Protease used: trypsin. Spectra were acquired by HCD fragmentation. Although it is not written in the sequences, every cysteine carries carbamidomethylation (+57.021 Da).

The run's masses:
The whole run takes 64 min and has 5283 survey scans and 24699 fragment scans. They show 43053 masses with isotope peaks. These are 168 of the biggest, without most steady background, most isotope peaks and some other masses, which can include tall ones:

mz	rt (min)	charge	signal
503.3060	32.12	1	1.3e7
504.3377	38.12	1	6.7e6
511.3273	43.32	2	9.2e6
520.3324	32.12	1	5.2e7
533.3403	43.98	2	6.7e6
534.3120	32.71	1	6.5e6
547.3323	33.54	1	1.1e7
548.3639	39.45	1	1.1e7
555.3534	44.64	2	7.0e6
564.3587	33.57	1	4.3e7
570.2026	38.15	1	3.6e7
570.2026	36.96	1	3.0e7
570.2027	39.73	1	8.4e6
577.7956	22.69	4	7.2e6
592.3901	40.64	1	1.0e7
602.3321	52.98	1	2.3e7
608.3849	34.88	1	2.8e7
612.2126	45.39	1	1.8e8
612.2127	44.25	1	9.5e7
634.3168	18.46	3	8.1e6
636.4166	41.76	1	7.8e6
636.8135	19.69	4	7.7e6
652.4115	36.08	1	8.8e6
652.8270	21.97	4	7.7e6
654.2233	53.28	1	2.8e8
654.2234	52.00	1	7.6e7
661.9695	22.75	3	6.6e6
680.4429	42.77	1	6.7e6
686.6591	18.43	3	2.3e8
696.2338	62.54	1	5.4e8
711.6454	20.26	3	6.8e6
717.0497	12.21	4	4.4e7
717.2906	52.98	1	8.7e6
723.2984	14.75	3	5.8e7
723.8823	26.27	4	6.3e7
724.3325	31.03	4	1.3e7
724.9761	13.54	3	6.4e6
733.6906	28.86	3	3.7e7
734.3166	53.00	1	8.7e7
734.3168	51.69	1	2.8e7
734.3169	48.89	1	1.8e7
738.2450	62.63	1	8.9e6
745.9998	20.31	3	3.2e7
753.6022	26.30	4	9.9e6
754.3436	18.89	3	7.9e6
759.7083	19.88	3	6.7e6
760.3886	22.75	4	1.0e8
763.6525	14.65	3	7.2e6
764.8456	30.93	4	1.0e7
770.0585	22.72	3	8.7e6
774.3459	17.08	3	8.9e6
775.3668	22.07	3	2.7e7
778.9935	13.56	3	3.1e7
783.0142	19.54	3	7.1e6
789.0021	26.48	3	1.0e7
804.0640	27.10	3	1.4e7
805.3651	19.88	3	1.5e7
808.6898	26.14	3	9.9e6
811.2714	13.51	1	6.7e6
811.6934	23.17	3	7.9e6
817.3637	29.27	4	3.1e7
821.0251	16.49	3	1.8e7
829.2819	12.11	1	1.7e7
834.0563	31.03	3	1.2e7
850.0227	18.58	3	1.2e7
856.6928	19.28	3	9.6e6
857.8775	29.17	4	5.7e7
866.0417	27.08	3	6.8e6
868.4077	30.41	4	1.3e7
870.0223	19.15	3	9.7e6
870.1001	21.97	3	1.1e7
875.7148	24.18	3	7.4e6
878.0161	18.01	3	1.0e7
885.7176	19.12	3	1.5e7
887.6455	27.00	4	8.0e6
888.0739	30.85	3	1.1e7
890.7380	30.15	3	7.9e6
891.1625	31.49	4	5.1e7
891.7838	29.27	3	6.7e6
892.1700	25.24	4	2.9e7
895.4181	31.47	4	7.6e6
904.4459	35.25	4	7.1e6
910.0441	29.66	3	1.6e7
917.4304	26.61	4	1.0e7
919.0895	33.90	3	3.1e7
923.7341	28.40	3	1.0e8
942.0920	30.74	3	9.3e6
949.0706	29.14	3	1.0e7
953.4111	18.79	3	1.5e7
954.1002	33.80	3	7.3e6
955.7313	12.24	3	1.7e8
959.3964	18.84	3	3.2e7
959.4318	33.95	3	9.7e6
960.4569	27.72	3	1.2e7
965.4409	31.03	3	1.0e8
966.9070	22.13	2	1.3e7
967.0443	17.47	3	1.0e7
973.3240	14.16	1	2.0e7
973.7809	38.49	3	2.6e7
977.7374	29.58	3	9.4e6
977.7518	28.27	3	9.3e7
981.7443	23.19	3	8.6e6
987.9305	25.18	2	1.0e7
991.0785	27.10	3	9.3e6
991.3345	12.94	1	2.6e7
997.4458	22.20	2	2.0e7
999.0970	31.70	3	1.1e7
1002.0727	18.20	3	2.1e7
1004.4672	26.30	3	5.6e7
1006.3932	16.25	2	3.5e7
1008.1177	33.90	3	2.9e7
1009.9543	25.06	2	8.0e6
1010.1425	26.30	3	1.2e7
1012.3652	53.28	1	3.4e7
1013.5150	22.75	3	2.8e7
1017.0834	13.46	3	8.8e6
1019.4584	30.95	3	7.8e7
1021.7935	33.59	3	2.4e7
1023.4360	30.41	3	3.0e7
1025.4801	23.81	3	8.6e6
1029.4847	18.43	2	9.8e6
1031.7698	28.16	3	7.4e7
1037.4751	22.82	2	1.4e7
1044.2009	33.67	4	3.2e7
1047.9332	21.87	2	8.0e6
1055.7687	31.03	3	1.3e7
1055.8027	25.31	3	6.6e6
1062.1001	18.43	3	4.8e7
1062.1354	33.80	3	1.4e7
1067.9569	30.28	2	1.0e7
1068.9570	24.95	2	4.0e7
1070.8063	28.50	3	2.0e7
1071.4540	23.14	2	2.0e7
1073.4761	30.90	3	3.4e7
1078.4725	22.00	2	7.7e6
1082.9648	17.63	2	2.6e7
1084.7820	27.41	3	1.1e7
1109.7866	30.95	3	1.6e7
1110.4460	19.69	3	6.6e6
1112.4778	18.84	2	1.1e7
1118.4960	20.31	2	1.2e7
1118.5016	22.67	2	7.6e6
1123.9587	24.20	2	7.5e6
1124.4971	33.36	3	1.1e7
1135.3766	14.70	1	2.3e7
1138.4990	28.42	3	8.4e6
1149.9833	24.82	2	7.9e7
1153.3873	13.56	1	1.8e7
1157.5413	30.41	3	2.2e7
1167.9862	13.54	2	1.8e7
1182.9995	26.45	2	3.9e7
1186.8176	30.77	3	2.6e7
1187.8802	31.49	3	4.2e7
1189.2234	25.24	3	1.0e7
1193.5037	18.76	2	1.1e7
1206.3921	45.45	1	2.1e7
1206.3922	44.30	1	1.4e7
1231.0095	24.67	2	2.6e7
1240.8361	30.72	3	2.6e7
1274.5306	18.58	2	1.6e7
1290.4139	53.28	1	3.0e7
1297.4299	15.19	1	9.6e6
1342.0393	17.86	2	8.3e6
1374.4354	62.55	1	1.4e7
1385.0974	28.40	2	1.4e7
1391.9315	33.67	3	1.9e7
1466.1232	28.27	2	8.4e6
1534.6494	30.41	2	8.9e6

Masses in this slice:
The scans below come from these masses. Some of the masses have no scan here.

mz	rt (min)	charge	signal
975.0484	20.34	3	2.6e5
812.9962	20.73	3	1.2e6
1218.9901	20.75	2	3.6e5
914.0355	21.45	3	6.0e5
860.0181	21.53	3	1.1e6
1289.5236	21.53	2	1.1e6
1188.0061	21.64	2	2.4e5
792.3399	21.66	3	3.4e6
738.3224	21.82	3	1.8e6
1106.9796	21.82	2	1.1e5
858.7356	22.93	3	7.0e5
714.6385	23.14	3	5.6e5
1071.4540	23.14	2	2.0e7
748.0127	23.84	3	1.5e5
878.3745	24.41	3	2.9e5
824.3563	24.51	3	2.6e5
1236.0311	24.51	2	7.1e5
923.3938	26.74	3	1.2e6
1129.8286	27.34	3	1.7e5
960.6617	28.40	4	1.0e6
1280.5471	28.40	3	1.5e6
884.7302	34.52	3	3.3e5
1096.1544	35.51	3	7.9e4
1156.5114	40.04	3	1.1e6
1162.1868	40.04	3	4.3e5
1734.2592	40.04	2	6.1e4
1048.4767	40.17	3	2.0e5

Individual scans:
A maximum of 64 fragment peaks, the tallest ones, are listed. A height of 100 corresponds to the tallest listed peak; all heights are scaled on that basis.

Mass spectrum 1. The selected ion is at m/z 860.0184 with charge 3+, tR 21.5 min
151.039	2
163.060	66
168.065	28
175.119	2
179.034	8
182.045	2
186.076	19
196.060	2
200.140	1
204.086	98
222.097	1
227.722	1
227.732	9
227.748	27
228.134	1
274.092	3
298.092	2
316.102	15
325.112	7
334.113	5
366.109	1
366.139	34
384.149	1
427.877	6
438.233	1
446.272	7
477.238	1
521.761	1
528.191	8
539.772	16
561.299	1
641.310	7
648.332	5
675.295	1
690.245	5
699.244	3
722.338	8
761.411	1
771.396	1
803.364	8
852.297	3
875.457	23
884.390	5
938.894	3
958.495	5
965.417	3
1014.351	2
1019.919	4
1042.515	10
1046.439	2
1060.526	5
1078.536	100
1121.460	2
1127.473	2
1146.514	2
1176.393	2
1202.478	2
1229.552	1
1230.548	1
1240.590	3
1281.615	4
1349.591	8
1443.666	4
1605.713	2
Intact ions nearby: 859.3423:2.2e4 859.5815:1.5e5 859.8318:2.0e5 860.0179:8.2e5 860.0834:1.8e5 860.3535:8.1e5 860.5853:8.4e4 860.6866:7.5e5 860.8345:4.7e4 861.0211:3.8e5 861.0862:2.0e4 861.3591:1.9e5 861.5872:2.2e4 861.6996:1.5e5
Peptide: N(+1702.58)LSDSLAR (prob. 0.90)
Fragment assignments: 168.065 [HexNAc-2H2O], 175.119 [y1], 186.076 [HexNAc-H2O], 200.140 [a2], 204.086 [HexNAc], 228.134 [b2], 366.139 [HexHexNAc], 427.877 [Y2+++], 438.233 [Y0++], 446.272 [y4], 528.191 [Hex2HexNAc], 539.772 [Y1++], 561.299 [y5], 641.310 [Y2++], 648.332 [y6], 722.338 [Y3++], 761.411 [y7], 803.364 [Y4++], 875.457 [Y0], 884.390 [Y5++], 1078.536 [Y1], 1281.615 [Y2], 1443.666 [Y3], 1605.713 [Y4]

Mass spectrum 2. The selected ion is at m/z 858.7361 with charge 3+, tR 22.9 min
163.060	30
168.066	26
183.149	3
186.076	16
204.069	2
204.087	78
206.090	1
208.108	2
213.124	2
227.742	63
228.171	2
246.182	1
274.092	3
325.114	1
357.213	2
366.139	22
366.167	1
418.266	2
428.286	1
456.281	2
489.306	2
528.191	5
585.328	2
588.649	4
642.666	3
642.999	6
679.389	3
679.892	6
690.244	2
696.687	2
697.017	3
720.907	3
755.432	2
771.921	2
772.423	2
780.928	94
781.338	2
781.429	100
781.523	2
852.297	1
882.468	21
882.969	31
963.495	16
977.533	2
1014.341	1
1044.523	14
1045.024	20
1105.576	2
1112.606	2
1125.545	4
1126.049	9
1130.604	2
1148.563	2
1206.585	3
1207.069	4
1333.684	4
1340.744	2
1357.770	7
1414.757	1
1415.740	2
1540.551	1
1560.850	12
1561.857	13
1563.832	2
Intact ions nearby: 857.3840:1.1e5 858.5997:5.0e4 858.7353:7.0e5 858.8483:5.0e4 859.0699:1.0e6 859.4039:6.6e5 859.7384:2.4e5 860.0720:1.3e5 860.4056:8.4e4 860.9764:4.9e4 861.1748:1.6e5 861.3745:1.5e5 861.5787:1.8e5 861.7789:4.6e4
Peptide: KVEVEAVN(+1216.42)ATAVK (prob. 0.90)
Fragment assignments: 168.066 [HexNAc-2H2O], 186.076 [HexNAc-H2O], 204.087 [HexNAc], 228.171 [b2], 246.182 [y2], 357.213 [b3], 366.139 [HexHexNAc], 418.266 [y4], 428.286 [a4], 456.281 [b4], 489.306 [y5], 528.191 [Hex2HexNAc], 585.328 [b5], 588.649 [Y2+++], 642.666 [Y3+++], 642.999 [Y3+++ M+1], 679.389 [Y0++], 696.687 [Y4+++], 697.017 [Y4+++ M+1], 755.432 [b7], 780.928 [Y1++], 781.429 [Y1++ M+1], 882.468 [Y2++], 882.969 [Y2++ M+1], 963.495 [Y3++], 1044.523 [Y4++], 1045.024 [Y4++ M+1], 1112.606 [b11], 1125.545 [Y5++], 1126.049 [Y5++ M+1], 1130.604 [y11], 1357.770 [Y0], 1560.850 [Y1], 1561.857 [Y1 M+1]

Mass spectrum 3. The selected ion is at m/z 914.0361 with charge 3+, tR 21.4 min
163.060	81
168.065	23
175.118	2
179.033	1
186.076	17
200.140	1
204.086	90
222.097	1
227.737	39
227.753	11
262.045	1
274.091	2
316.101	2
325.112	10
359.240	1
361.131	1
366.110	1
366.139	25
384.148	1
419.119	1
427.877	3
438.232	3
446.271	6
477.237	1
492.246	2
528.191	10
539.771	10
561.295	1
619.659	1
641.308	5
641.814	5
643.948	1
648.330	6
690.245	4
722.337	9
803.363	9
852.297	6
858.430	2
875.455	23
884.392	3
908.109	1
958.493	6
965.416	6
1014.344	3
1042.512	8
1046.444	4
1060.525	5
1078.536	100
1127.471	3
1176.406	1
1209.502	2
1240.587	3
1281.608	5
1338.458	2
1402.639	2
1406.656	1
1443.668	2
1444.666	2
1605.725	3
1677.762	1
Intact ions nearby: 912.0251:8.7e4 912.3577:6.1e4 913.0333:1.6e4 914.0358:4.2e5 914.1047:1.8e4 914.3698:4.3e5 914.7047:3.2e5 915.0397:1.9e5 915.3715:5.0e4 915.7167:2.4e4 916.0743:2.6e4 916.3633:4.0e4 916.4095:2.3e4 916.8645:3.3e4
Peptide: N(+1864.63)LSDSLAR (prob. 0.90)
Fragment assignments: 168.065 [HexNAc-2H2O], 175.118 [y1], 186.076 [HexNAc-H2O], 200.140 [a2], 204.086 [HexNAc], 359.240 [y3], 366.139 [HexHexNAc], 427.877 [Y2+++], 438.232 [Y0++], 446.271 [y4], 528.191 [Hex2HexNAc], 539.771 [Y1++], 561.295 [y5], 641.308 [Y2++], 641.814 [Y2++ M+1], 648.330 [y6], 722.337 [Y3++], 803.363 [Y4++], 875.455 [Y0], 884.392 [Y5++], 1078.536 [Y1], 1281.608 [Y2], 1443.668 [Y3], 1444.666 [Y3 M+1], 1605.725 [Y4]

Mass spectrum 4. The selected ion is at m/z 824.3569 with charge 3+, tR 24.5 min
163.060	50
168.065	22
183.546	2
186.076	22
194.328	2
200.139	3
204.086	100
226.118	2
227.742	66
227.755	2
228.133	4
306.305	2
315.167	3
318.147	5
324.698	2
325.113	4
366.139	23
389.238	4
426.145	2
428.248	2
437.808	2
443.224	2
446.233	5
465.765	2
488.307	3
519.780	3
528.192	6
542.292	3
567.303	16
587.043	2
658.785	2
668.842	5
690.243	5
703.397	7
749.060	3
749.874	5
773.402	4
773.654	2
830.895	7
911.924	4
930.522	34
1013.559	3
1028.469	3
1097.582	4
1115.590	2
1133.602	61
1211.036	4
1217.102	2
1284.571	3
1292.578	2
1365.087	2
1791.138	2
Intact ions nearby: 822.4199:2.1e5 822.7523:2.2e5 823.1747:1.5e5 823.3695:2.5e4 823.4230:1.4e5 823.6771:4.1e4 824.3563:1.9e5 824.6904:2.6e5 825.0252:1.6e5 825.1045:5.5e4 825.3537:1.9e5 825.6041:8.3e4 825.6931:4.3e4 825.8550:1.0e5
Peptide: N(+1540.53)ISQVLEK (prob. 0.90)
Fragment assignments: 168.065 [HexNAc-2H2O], 186.076 [HexNAc-H2O], 200.139 [a2], 204.086 [HexNAc], 228.133 [b2], 315.167 [b3], 366.139 [HexHexNAc], 389.238 [y3], 428.248 [int. ISQV], 443.224 [b4], 446.233 [Y2+++], 465.765 [Y0++], 488.307 [y4], 528.192 [Hex2HexNAc], 542.292 [b5], 567.303 [Y1++], 668.842 [Y2++], 703.397 [y6], 749.874 [Y3++], 830.895 [Y4++], 911.924 [Y5++], 930.522 [Y0], 1133.602 [Y1]

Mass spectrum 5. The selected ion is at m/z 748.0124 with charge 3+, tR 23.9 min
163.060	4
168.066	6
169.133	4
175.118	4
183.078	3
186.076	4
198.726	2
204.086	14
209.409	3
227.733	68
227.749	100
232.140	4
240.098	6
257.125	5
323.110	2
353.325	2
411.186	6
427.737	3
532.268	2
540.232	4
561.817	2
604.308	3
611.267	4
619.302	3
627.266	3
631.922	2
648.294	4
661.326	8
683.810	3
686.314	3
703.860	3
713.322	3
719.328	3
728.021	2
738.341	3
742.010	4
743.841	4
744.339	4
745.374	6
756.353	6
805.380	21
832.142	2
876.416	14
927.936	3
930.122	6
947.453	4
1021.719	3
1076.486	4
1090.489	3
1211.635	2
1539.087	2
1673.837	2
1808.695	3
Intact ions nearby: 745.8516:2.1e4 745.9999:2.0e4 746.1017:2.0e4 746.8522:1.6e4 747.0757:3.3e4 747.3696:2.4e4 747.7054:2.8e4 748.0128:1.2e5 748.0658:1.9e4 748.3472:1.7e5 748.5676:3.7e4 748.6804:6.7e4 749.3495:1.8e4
Peptide: QQPVSESPPTDEAAGSGGSEVGR (prob. 0.90)
Fragment assignments: 175.118 [y1], 232.140 [y2], 240.098 [b2-NH3], 257.125 [b2], 411.186 [int. ESPP], 540.232 [int. PPTDE], 604.308 [y6], 611.267 [int. PPTDEA], 661.326 [y7], 686.314 [y15-H2O++], 738.341 [b7-H2O], 742.010 [prec-H2O+++], 743.841 [y16++], 744.339 [y16++ M+1], 756.353 [b7], 805.380 [y9], 876.416 [y10], 947.453 [y11], 1076.486 [y12]

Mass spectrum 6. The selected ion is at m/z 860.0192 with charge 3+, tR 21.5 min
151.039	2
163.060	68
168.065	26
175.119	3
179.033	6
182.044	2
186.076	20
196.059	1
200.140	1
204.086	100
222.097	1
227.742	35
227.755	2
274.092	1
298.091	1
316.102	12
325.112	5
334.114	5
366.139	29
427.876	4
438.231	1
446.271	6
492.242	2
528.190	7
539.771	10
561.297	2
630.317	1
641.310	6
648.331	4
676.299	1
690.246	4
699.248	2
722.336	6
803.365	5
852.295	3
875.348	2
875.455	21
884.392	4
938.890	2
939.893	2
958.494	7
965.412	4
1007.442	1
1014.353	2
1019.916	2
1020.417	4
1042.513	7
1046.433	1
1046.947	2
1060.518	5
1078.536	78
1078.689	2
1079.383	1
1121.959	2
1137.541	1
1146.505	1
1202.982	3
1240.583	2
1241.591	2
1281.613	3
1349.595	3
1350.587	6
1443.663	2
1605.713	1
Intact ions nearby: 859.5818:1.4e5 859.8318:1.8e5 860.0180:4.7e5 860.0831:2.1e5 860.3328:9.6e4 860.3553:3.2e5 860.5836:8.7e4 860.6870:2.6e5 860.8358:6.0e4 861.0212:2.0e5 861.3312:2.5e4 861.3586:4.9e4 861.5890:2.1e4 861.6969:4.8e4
Peptide: N(+1702.58)LSDSLAR (prob. 0.90)
Fragment assignments: 168.065 [HexNAc-2H2O], 175.119 [y1], 186.076 [HexNAc-H2O], 200.140 [a2], 204.086 [HexNAc], 366.139 [HexHexNAc], 427.876 [Y2+++], 438.231 [Y0++], 446.271 [y4], 528.190 [Hex2HexNAc], 539.771 [Y1++], 561.297 [y5], 630.317 [b6], 641.310 [Y2++], 648.331 [y6], 722.336 [Y3++], 803.365 [Y4++], 875.455 [Y0], 884.392 [Y5++], 1078.536 [Y1], 1281.613 [Y2], 1443.663 [Y3], 1605.713 [Y4]

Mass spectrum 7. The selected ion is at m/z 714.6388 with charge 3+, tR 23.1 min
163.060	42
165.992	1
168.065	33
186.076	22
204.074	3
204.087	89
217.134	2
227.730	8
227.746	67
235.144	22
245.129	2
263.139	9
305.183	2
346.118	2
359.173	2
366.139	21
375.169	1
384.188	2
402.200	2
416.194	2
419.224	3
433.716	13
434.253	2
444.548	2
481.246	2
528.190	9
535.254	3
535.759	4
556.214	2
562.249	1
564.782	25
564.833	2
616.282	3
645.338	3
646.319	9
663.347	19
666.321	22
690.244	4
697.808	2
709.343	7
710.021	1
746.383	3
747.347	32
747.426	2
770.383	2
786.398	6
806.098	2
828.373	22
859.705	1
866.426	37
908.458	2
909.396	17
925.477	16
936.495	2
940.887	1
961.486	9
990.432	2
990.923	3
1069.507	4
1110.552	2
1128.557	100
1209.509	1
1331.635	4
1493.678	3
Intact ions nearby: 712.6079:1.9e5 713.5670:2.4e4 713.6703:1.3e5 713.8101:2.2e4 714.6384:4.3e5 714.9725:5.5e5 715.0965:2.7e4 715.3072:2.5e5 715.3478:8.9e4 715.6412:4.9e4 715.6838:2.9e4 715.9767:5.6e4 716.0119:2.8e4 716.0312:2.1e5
Peptide: YVPFN(+1216.42)GTK (prob. 0.90)
Fragment assignments: 168.065 [HexNAc-2H2O], 186.076 [HexNAc-H2O], 204.087 [HexNAc], 235.144 [a2], 245.129 [b2-H2O], 263.139 [b2], 305.183 [y3], 359.173 [int. PFN], 366.139 [HexHexNAc], 402.200 [y4-NH3], 416.194 [int. PFNG], 419.224 [y4], 444.548 [Y2+++], 528.190 [Hex2HexNAc], 564.782 [Y1++], 645.338 [y6-H2O], 646.319 [y6-NH3], 663.347 [y6], 666.321 [Y2++], 747.347 [Y3++], 828.373 [Y4++], 909.396 [Y5++], 925.477 [Y0], 1128.557 [Y1], 1331.635 [Y2], 1493.678 [Y3]

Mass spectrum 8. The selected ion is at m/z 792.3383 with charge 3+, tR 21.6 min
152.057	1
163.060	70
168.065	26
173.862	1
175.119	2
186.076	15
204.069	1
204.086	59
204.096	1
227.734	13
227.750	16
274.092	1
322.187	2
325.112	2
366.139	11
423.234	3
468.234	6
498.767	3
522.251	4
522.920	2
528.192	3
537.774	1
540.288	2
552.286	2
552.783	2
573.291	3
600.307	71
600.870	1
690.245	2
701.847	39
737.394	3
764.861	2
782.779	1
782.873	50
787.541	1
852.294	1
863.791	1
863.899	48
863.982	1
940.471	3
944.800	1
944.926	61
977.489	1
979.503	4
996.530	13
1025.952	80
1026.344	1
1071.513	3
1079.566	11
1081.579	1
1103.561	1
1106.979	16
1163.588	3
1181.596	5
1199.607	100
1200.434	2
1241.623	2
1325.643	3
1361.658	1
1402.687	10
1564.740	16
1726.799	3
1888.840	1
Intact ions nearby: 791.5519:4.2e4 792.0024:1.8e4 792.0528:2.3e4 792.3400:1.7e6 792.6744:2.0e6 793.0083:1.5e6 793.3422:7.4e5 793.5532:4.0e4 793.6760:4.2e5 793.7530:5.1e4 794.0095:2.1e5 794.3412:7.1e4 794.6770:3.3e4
Peptide: KMSN(+1378.48)ITFR (prob. 0.90)
Fragment assignments: 168.065 [HexNAc-2H2O], 175.119 [y1], 186.076 [HexNAc-H2O], 204.086 [HexNAc], 322.187 [y2], 366.139 [HexHexNAc], 423.234 [y3], 468.234 [Y2+++], 498.767 [Y0++], 522.251 [Y3+++], 528.192 [Hex2HexNAc], 600.307 [Y1++], 701.847 [Y2++], 737.394 [y6], 782.873 [Y3++], 863.899 [Y4++], 944.926 [Y5++], 996.530 [Y0], 1199.607 [Y1], 1402.687 [Y2], 1564.740 [Y3], 1726.799 [Y4], 1888.840 [Y5]

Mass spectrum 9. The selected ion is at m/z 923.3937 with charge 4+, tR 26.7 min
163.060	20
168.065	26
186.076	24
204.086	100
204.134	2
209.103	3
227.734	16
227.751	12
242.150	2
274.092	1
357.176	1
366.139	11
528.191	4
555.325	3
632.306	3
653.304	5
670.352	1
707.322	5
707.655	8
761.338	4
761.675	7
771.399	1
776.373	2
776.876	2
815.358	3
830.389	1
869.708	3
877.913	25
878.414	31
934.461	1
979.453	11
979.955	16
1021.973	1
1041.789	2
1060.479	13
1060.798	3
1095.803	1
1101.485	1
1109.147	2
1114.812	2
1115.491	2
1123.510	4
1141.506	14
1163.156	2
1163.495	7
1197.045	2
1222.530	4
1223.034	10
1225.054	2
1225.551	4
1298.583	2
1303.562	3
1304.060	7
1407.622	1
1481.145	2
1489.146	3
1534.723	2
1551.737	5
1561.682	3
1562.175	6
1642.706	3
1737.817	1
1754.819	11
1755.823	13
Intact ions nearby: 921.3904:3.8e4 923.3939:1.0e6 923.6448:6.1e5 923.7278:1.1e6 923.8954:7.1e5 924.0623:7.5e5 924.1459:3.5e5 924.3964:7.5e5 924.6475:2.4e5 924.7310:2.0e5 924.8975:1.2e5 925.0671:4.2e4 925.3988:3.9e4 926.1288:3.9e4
Peptide: not identified

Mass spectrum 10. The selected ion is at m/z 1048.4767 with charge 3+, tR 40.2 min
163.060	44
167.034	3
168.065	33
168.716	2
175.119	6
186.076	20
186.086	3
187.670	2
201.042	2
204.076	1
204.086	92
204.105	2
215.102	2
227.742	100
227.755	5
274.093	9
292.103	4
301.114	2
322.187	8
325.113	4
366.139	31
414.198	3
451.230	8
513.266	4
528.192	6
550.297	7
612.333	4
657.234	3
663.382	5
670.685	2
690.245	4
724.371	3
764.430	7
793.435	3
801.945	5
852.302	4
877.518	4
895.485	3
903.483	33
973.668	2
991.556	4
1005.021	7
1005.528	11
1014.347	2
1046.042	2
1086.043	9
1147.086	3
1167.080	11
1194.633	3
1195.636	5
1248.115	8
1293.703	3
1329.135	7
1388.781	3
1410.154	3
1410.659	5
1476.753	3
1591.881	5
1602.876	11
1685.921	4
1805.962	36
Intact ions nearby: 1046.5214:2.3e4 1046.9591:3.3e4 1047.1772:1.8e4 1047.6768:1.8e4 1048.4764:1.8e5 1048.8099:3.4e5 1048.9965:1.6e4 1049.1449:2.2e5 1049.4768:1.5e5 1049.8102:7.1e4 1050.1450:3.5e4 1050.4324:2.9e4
Peptide: VDGQLVNLTLVEFR with an N-glycan of about 1541 Da, composition not settled (prob. 0.90)
Fragment assignments: 168.065 [HexNAc-2H2O], 175.119 [y1], 186.076 [HexNAc-H2O], 186.086 [int. GQ], 204.086 [HexNAc], 215.102 [b2], 301.114 [int. DGQ], 322.187 [y2], 366.139 [HexHexNAc], 414.198 [int. DGQL], 451.230 [y3], 513.266 [b5], 528.192 [Hex2HexNAc], 550.297 [y4], 612.333 [b6], 663.382 [y5], 724.371 [Y3+++], 764.430 [y6], 801.945 [Y0++], 877.518 [y7], 903.483 [Y1++], 991.556 [y8], 1005.021 [Y2++], 1005.528 [Y2++ M+1], 1086.043 [Y3++], 1167.080 [Y4++], 1388.781 [y12], 1602.876 [Y0], 1805.962 [Y1]

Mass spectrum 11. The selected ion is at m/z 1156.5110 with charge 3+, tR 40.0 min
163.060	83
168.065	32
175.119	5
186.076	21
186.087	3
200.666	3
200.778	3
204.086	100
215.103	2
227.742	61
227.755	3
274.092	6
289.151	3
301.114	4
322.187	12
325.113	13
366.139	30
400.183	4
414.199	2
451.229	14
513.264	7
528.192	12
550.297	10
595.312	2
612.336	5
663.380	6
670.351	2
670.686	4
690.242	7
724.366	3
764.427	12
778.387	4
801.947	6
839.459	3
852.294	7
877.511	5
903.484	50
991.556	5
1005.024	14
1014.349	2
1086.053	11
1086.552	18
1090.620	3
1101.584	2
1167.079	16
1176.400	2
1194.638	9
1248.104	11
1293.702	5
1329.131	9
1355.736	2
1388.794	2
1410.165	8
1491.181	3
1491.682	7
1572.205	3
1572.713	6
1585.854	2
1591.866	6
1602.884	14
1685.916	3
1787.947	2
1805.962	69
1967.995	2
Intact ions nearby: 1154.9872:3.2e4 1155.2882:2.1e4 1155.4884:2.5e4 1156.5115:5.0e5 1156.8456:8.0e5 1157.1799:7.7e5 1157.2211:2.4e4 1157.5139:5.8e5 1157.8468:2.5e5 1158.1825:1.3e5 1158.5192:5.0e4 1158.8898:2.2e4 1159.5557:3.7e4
Peptide: VDGQLVNLTLVEFR plus an N-glycan near 1865 Da; its composition is open (prob. 0.90)
Fragment assignments: 168.065 [HexNAc-2H2O], 175.119 [y1], 186.076 [HexNAc-H2O], 186.087 [int. GQ], 204.086 [HexNAc], 215.103 [b2], 301.114 [int. DGQ], 322.187 [y2], 366.139 [HexHexNAc], 400.183 [b4], 414.199 [int. DGQL], 451.229 [y3], 513.264 [b5], 528.192 [Hex2HexNAc], 550.297 [y4], 595.312 [b6-NH3], 612.336 [b6], 663.380 [y5], 670.351 [Y2+++], 670.686 [Y2+++ M+1], 724.366 [Y3+++], 764.427 [y6], 778.387 [Y4+++], 801.947 [Y0++], 839.459 [b8], 877.511 [y7], 903.484 [Y1++], 991.556 [y8], 1005.024 [Y2++], 1086.053 [Y3++], 1086.552 [Y3++ M+1], 1090.620 [y9], 1167.079 [Y4++], 1248.104 [Y5++], 1388.794 [y12], 1602.884 [Y0], 1805.962 [Y1]

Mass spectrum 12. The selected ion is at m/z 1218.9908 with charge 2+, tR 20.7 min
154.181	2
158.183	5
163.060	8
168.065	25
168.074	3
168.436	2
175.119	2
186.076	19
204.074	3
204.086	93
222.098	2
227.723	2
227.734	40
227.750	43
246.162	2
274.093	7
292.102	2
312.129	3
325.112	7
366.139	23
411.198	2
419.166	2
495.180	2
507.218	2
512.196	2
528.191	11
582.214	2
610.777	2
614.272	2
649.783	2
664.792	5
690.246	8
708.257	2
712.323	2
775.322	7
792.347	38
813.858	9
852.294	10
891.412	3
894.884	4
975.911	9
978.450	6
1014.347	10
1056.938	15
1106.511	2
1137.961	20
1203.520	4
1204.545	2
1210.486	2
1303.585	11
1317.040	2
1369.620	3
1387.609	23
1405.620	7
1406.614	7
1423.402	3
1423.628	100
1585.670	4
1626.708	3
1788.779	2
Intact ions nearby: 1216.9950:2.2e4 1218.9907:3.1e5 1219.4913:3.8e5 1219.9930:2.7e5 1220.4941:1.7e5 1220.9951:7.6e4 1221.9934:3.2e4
Peptide: NQSVPLSCCR carrying about 1216 Da of N-glycan of unsettled composition (prob. 0.90)
Fragment assignments: 168.065 [HexNAc-2H2O], 175.119 [y1], 186.076 [HexNAc-H2O], 204.086 [HexNAc], 312.129 [b3-H2O], 366.139 [HexHexNAc], 411.198 [b4-H2O], 495.180 [y3], 528.191 [Hex2HexNAc], 582.214 [y4], 610.777 [Y0++], 712.323 [Y1++], 775.322 [y6-NH3], 792.347 [y6], 813.858 [Y2++], 891.412 [y7], 894.884 [Y3++], 975.911 [Y4++], 978.450 [y8], 1056.938 [Y5++], 1106.511 [y9], 1423.628 [Y1], 1626.708 [Y2], 1788.779 [Y3]

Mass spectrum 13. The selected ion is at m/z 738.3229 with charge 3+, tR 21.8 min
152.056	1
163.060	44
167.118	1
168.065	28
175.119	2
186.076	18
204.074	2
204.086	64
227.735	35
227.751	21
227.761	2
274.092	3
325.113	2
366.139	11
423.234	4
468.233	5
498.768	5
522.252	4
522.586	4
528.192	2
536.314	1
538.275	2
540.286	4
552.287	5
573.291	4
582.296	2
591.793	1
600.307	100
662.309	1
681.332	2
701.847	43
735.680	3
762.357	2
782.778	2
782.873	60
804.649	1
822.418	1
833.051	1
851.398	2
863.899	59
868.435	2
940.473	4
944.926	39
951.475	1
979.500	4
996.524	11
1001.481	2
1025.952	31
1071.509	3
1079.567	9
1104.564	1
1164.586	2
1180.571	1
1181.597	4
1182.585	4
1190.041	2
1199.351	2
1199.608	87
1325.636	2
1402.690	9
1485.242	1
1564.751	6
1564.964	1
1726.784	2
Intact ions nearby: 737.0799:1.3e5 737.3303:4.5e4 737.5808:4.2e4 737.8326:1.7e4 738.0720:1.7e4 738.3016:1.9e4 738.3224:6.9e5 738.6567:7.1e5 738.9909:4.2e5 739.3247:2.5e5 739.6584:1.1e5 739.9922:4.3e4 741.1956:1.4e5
Peptide: KMSN(+1216.42)ITFR (prob. 0.90)
Fragment assignments: 168.065 [HexNAc-2H2O], 175.119 [y1], 186.076 [HexNAc-H2O], 204.086 [HexNAc], 366.139 [HexHexNAc], 423.234 [y3], 468.233 [Y2+++], 498.768 [Y0++], 522.252 [Y3+++], 522.586 [Y3+++ M+1], 528.192 [Hex2HexNAc], 536.314 [y4], 600.307 [Y1++], 701.847 [Y2++], 782.873 [Y3++], 822.418 [b7], 863.899 [Y4++], 868.435 [y7], 944.926 [Y5++], 996.524 [Y0], 1199.608 [Y1], 1402.690 [Y2], 1564.751 [Y3], 1726.784 [Y4]

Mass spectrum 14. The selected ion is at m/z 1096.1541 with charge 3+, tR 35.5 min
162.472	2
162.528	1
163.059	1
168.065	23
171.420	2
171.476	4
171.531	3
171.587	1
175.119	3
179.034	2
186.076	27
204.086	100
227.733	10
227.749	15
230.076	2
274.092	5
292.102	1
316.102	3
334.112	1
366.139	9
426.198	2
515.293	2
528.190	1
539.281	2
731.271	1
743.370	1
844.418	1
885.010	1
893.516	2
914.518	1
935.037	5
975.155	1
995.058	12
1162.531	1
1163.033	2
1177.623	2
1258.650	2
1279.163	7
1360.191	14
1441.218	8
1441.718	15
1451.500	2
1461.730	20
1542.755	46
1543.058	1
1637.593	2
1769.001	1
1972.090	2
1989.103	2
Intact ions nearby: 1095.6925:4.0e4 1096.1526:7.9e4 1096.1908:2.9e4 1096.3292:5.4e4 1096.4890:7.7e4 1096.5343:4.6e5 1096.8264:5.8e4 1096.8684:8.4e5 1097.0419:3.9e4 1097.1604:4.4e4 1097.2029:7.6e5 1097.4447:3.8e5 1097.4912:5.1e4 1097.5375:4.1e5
Peptide: DQTDESSSLPTESQEEEVTENSTLESLSSK (prob. 0.60); or another sequence or form (prob. 0.40)
Fragment assignments: 1162.531 [y21++], 1163.033 [y21++ M+1]

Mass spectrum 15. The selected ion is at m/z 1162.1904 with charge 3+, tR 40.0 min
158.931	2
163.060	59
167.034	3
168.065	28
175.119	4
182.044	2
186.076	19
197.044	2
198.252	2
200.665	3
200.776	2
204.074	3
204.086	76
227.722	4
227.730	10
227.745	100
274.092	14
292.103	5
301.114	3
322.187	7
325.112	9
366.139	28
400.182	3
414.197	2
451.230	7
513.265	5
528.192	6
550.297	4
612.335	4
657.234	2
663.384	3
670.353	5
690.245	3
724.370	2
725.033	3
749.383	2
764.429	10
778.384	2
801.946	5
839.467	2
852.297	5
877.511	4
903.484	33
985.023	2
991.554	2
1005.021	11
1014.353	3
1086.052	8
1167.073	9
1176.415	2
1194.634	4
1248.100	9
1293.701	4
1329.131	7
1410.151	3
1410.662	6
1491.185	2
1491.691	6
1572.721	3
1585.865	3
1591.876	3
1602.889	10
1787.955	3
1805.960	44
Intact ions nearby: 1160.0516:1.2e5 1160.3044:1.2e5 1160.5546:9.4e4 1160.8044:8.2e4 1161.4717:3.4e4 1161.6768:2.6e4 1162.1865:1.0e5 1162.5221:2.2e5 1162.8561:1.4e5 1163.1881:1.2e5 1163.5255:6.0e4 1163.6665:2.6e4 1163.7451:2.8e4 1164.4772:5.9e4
Peptide: VDGQLVNLTLVEFR plus an N-glycan near 1882 Da; its composition is open (prob. 0.90)
Fragment assignments: 168.065 [HexNAc-2H2O], 175.119 [y1], 186.076 [HexNAc-H2O], 204.086 [HexNAc], 274.092 [NeuAc-H2O], 292.103 [NeuAc], 301.114 [int. DGQ], 322.187 [y2], 366.139 [HexHexNAc], 400.182 [b4], 414.197 [int. DGQL], 451.230 [y3], 513.265 [b5], 528.192 [Hex2HexNAc], 550.297 [y4], 612.335 [b6], 657.234 [HexHexNAcNeuAc], 663.384 [y5], 670.353 [Y2+++], 724.370 [Y3+++], 764.429 [y6], 778.384 [Y4+++], 801.946 [Y0++], 839.467 [b8], 877.511 [y7], 903.484 [Y1++], 991.554 [y8], 1005.021 [Y2++], 1086.052 [Y3++], 1167.073 [Y4++], 1248.100 [Y5++], 1602.889 [Y0], 1805.960 [Y1]

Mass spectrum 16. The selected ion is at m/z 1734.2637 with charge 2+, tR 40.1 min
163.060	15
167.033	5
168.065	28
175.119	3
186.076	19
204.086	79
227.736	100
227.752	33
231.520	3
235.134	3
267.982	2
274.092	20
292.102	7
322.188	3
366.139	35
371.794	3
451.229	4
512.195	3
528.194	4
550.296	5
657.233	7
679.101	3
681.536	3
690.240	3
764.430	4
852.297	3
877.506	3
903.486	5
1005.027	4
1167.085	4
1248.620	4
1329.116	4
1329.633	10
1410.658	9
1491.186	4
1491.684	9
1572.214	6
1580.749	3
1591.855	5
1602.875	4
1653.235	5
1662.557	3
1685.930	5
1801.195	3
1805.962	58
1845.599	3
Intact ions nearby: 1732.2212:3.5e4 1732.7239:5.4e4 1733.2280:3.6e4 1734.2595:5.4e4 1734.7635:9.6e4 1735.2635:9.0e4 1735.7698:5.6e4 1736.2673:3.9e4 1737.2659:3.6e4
Peptide: VDGQLVNLTLVEFR with an N-glycan of about 1865 Da, composition not settled (prob. 0.90)
Fragment assignments: 168.065 [HexNAc-2H2O], 175.119 [y1], 186.076 [HexNAc-H2O], 204.086 [HexNAc], 322.188 [y2], 366.139 [HexHexNAc], 451.229 [y3], 528.194 [Hex2HexNAc], 550.296 [y4], 764.430 [y6], 877.506 [y7], 903.486 [Y1++], 1005.027 [Y2++], 1167.085 [Y4++], 1602.875 [Y0], 1805.962 [Y1]

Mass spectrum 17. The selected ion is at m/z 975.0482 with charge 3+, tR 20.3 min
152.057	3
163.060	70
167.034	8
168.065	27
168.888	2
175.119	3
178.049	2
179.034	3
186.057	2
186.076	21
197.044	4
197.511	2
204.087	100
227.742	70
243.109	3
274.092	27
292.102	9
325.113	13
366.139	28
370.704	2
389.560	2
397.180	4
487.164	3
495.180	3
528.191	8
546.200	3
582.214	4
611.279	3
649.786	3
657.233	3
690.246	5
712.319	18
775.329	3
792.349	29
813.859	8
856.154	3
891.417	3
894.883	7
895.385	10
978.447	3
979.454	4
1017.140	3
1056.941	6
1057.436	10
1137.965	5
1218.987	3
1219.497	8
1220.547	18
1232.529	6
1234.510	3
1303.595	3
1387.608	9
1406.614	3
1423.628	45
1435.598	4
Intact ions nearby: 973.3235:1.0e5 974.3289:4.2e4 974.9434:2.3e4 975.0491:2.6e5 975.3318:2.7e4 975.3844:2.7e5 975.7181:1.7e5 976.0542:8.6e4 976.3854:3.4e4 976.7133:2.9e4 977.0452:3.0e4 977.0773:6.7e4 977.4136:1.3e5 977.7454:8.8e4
Peptide: NQSVPLSCCR, glycosylated (about 1703 Da of glycan, composition uncertain) (prob. 0.90)
Fragment assignments: 168.065 [HexNAc-2H2O], 175.119 [y1], 186.076 [HexNAc-H2O], 204.087 [HexNAc], 243.109 [b2], 366.139 [HexHexNAc], 495.180 [y3], 528.191 [Hex2HexNAc], 582.214 [y4], 712.319 [Y1++], 775.329 [y6-NH3], 792.349 [y6], 813.859 [Y2++], 891.417 [y7], 894.883 [Y3++], 895.385 [Y3++ M+1], 978.447 [y8], 979.454 [y8 M+1], 1056.941 [Y5++], 1057.436 [Y5++ M+1], 1220.547 [Y0], 1423.628 [Y1]

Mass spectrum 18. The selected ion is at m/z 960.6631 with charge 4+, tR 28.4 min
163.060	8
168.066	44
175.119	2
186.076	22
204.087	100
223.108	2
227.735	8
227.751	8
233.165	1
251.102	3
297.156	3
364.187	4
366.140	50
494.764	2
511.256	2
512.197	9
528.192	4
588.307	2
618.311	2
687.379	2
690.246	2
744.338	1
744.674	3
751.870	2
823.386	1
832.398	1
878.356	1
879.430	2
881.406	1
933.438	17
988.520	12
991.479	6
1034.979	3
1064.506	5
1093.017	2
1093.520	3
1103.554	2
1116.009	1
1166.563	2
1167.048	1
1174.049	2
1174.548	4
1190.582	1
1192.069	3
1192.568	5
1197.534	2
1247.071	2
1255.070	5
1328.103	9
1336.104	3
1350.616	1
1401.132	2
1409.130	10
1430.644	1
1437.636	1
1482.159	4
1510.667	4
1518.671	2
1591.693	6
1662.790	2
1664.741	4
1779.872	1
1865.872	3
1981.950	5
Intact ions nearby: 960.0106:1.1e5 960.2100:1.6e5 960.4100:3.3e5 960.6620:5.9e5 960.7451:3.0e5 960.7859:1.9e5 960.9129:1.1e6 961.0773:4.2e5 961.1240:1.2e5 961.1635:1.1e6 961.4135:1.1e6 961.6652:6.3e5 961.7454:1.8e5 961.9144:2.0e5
Peptide: VVNCSDPGFVENAVR with an N-glycan of about 2175 Da, composition not settled, taking the precursor as the M+2 isotope peak (prob. 0.90)
Fragment assignments: 168.066 [HexNAc-2H2O], 175.119 [y1], 186.076 [HexNAc-H2O], 204.087 [HexNAc], 366.140 [HexHexNAc], 494.764 [y9++], 512.197 [HexHexNAcFuc], 528.192 [Hex2HexNAc], 588.307 [y5], 687.379 [y6], 744.338 [Y3+++], 744.674 [Y3+++ M+1], 933.438 [Y1++], 988.520 [y9], 1034.979 [Y2++], 1103.554 [y10], 1116.009 [Y3++], 1190.582 [y11], 1350.616 [y12], 1662.790 [Y0], 1865.872 [Y1]

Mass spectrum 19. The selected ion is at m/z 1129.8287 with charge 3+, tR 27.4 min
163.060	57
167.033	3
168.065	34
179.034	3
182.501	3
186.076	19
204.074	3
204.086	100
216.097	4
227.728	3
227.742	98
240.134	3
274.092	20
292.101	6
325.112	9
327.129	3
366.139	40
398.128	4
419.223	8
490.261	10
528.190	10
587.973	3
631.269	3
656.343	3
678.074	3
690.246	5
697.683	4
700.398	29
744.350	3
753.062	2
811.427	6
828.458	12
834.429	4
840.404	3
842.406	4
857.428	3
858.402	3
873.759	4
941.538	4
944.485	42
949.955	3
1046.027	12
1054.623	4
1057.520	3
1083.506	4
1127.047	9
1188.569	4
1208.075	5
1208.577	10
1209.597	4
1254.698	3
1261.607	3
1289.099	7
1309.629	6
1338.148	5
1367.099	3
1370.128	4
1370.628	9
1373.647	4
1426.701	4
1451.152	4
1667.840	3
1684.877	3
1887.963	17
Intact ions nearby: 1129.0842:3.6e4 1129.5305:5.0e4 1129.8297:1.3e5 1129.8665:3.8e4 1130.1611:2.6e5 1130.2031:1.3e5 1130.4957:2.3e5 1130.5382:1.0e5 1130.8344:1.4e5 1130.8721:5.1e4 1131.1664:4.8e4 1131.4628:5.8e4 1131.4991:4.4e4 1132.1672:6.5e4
Peptide: TNQSAELIQPIATNGK with an N-glycan of about 1703 Da, composition not settled (prob. 0.90)
Fragment assignments: 168.065 [HexNAc-2H2O], 186.076 [HexNAc-H2O], 204.086 [HexNAc], 216.097 [b2], 327.129 [b3-NH3], 366.139 [HexHexNAc], 419.223 [y4], 490.261 [y5], 528.190 [Hex2HexNAc], 631.269 [b6], 697.683 [Y2+++], 700.398 [y7], 744.350 [b7], 811.427 [y8-NH3], 828.458 [y8], 840.404 [b8-NH3], 857.428 [b8], 941.538 [y9], 944.485 [Y1++], 1046.027 [Y2++], 1054.623 [y10], 1127.047 [Y3++], 1208.075 [Y4++], 1208.577 [Y4++ M+1], 1254.698 [y12], 1289.099 [Y5++], 1684.877 [Y0], 1887.963 [Y1]

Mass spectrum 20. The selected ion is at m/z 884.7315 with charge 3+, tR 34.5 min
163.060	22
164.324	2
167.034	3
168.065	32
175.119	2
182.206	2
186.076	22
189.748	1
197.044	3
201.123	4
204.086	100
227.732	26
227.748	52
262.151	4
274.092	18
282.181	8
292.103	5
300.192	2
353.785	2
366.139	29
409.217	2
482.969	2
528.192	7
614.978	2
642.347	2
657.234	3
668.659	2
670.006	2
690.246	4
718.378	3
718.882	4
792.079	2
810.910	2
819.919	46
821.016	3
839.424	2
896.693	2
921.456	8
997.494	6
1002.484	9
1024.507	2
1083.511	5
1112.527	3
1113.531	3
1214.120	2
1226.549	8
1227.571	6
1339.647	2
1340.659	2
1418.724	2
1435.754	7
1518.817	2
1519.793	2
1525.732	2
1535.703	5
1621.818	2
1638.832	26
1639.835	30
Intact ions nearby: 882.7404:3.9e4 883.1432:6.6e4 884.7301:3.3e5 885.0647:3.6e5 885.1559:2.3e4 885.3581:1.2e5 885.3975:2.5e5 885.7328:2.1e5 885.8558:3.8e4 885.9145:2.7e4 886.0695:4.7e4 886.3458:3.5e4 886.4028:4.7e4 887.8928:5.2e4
Peptide: ISVLNDGTLNFSR with an N-glycan of about 1216 Da, composition not settled (prob. 0.90)
Fragment assignments: 168.065 [HexNAc-2H2O], 175.119 [y1], 186.076 [HexNAc-H2O], 201.123 [b2], 204.086 [HexNAc], 262.151 [y2], 282.181 [b3-H2O], 300.192 [b3], 366.139 [HexHexNAc], 409.217 [y3], 528.192 [Hex2HexNAc], 642.347 [b6], 668.659 [Y3+++], 718.378 [Y0++], 718.882 [Y0++ M+1], 819.919 [Y1++], 921.456 [Y2++], 1002.484 [Y3++], 1083.511 [Y4++], 1435.754 [Y0], 1638.832 [Y1], 1639.835 [Y1 M+1]

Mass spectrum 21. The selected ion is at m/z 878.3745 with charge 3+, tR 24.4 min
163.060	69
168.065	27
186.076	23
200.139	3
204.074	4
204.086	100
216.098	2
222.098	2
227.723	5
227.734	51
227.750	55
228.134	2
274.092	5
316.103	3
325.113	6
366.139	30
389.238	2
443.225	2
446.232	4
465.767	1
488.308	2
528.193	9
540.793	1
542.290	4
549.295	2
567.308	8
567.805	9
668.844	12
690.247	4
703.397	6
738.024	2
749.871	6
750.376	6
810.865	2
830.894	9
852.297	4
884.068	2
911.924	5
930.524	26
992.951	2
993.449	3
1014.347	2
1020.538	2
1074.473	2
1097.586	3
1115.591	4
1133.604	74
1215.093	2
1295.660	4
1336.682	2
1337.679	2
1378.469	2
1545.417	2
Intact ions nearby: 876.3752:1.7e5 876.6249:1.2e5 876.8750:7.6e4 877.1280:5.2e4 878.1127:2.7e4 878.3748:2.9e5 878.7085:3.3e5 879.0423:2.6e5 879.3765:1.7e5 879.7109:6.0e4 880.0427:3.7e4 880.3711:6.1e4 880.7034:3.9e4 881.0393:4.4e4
Peptide: N(+1702.58)ISQVLEK (prob. 0.90)
Fragment assignments: 168.065 [HexNAc-2H2O], 186.076 [HexNAc-H2O], 200.139 [a2], 204.086 [HexNAc], 216.098 [int. SQ], 228.134 [b2], 366.139 [HexHexNAc], 389.238 [y3], 443.225 [b4], 446.232 [Y2+++], 465.767 [Y0++], 488.308 [y4], 528.193 [Hex2HexNAc], 542.290 [b5], 567.308 [Y1++], 567.805 [Y1++ M+1], 668.844 [Y2++], 703.397 [y6], 749.871 [Y3++], 750.376 [Y3++ M+1], 830.894 [Y4++], 911.924 [Y5++], 930.524 [Y0], 1133.604 [Y1], 1336.682 [Y2], 1337.679 [Y2 M+1]

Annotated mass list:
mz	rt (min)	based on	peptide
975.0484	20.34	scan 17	NQSVPLSCCR with an N-glycan of about 1703 Da, composition not settled
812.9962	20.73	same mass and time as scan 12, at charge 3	NQSVPLSCCR, glycosylated (about 1216 Da of glycan, composition uncertain)
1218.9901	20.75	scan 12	NQSVPLSCCR plus an N-glycan near 1216 Da; its composition is open
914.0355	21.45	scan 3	N(+1864.63)LSDSLAR
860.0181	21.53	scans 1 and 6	N(+1702.58)LSDSLAR
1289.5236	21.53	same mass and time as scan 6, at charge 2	N(+1702.58)LSDSLAR
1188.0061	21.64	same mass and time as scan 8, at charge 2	KMSN(+1378.48)ITFR
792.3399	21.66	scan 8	KMSN(+1378.48)ITFR
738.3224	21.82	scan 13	KMSN(+1216.42)ITFR
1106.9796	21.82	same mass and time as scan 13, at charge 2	KMSN(+1216.42)ITFR
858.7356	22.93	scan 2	KVEVEAVN(+1216.42)ATAVK
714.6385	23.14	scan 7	YVPFN(+1216.42)GTK
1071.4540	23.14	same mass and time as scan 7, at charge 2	YVPFN(+1216.42)GTK
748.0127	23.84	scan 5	QQPVSESPPTDEAAGSGGSEVGR
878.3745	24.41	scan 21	N(+1702.58)ISQVLEK
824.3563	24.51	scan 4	N(+1540.53)ISQVLEK
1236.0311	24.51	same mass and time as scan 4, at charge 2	N(+1540.53)ISQVLEK
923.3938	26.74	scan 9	unknown
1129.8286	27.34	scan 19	TNQSAELIQPIATNGK carrying about 1703 Da of N-glycan of unsettled composition
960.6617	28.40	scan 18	VVNCSDPGFVENAVR carrying about 2175 Da of N-glycan of unsettled composition, taking the precursor as the M+2 isotope peak
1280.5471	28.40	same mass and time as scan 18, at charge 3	VVNCSDPGFVENAVR with an N-glycan of about 2175 Da, composition not settled, taking the precursor as the M+2 isotope peak
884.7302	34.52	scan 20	ISVLNDGTLNFSR with an N-glycan of about 1216 Da, composition not settled
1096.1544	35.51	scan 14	DQTDESSSLPTESQEEEVTENSTLESLSSK (uncertain)
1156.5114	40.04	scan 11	VDGQLVNLTLVEFR, glycosylated (about 1865 Da of glycan, composition uncertain)
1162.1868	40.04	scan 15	VDGQLVNLTLVEFR carrying about 1882 Da of N-glycan of unsettled composition
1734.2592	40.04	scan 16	VDGQLVNLTLVEFR carrying about 1865 Da of N-glycan of unsettled composition
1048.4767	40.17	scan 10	VDGQLVNLTLVEFR with an N-glycan of about 1541 Da, composition not settled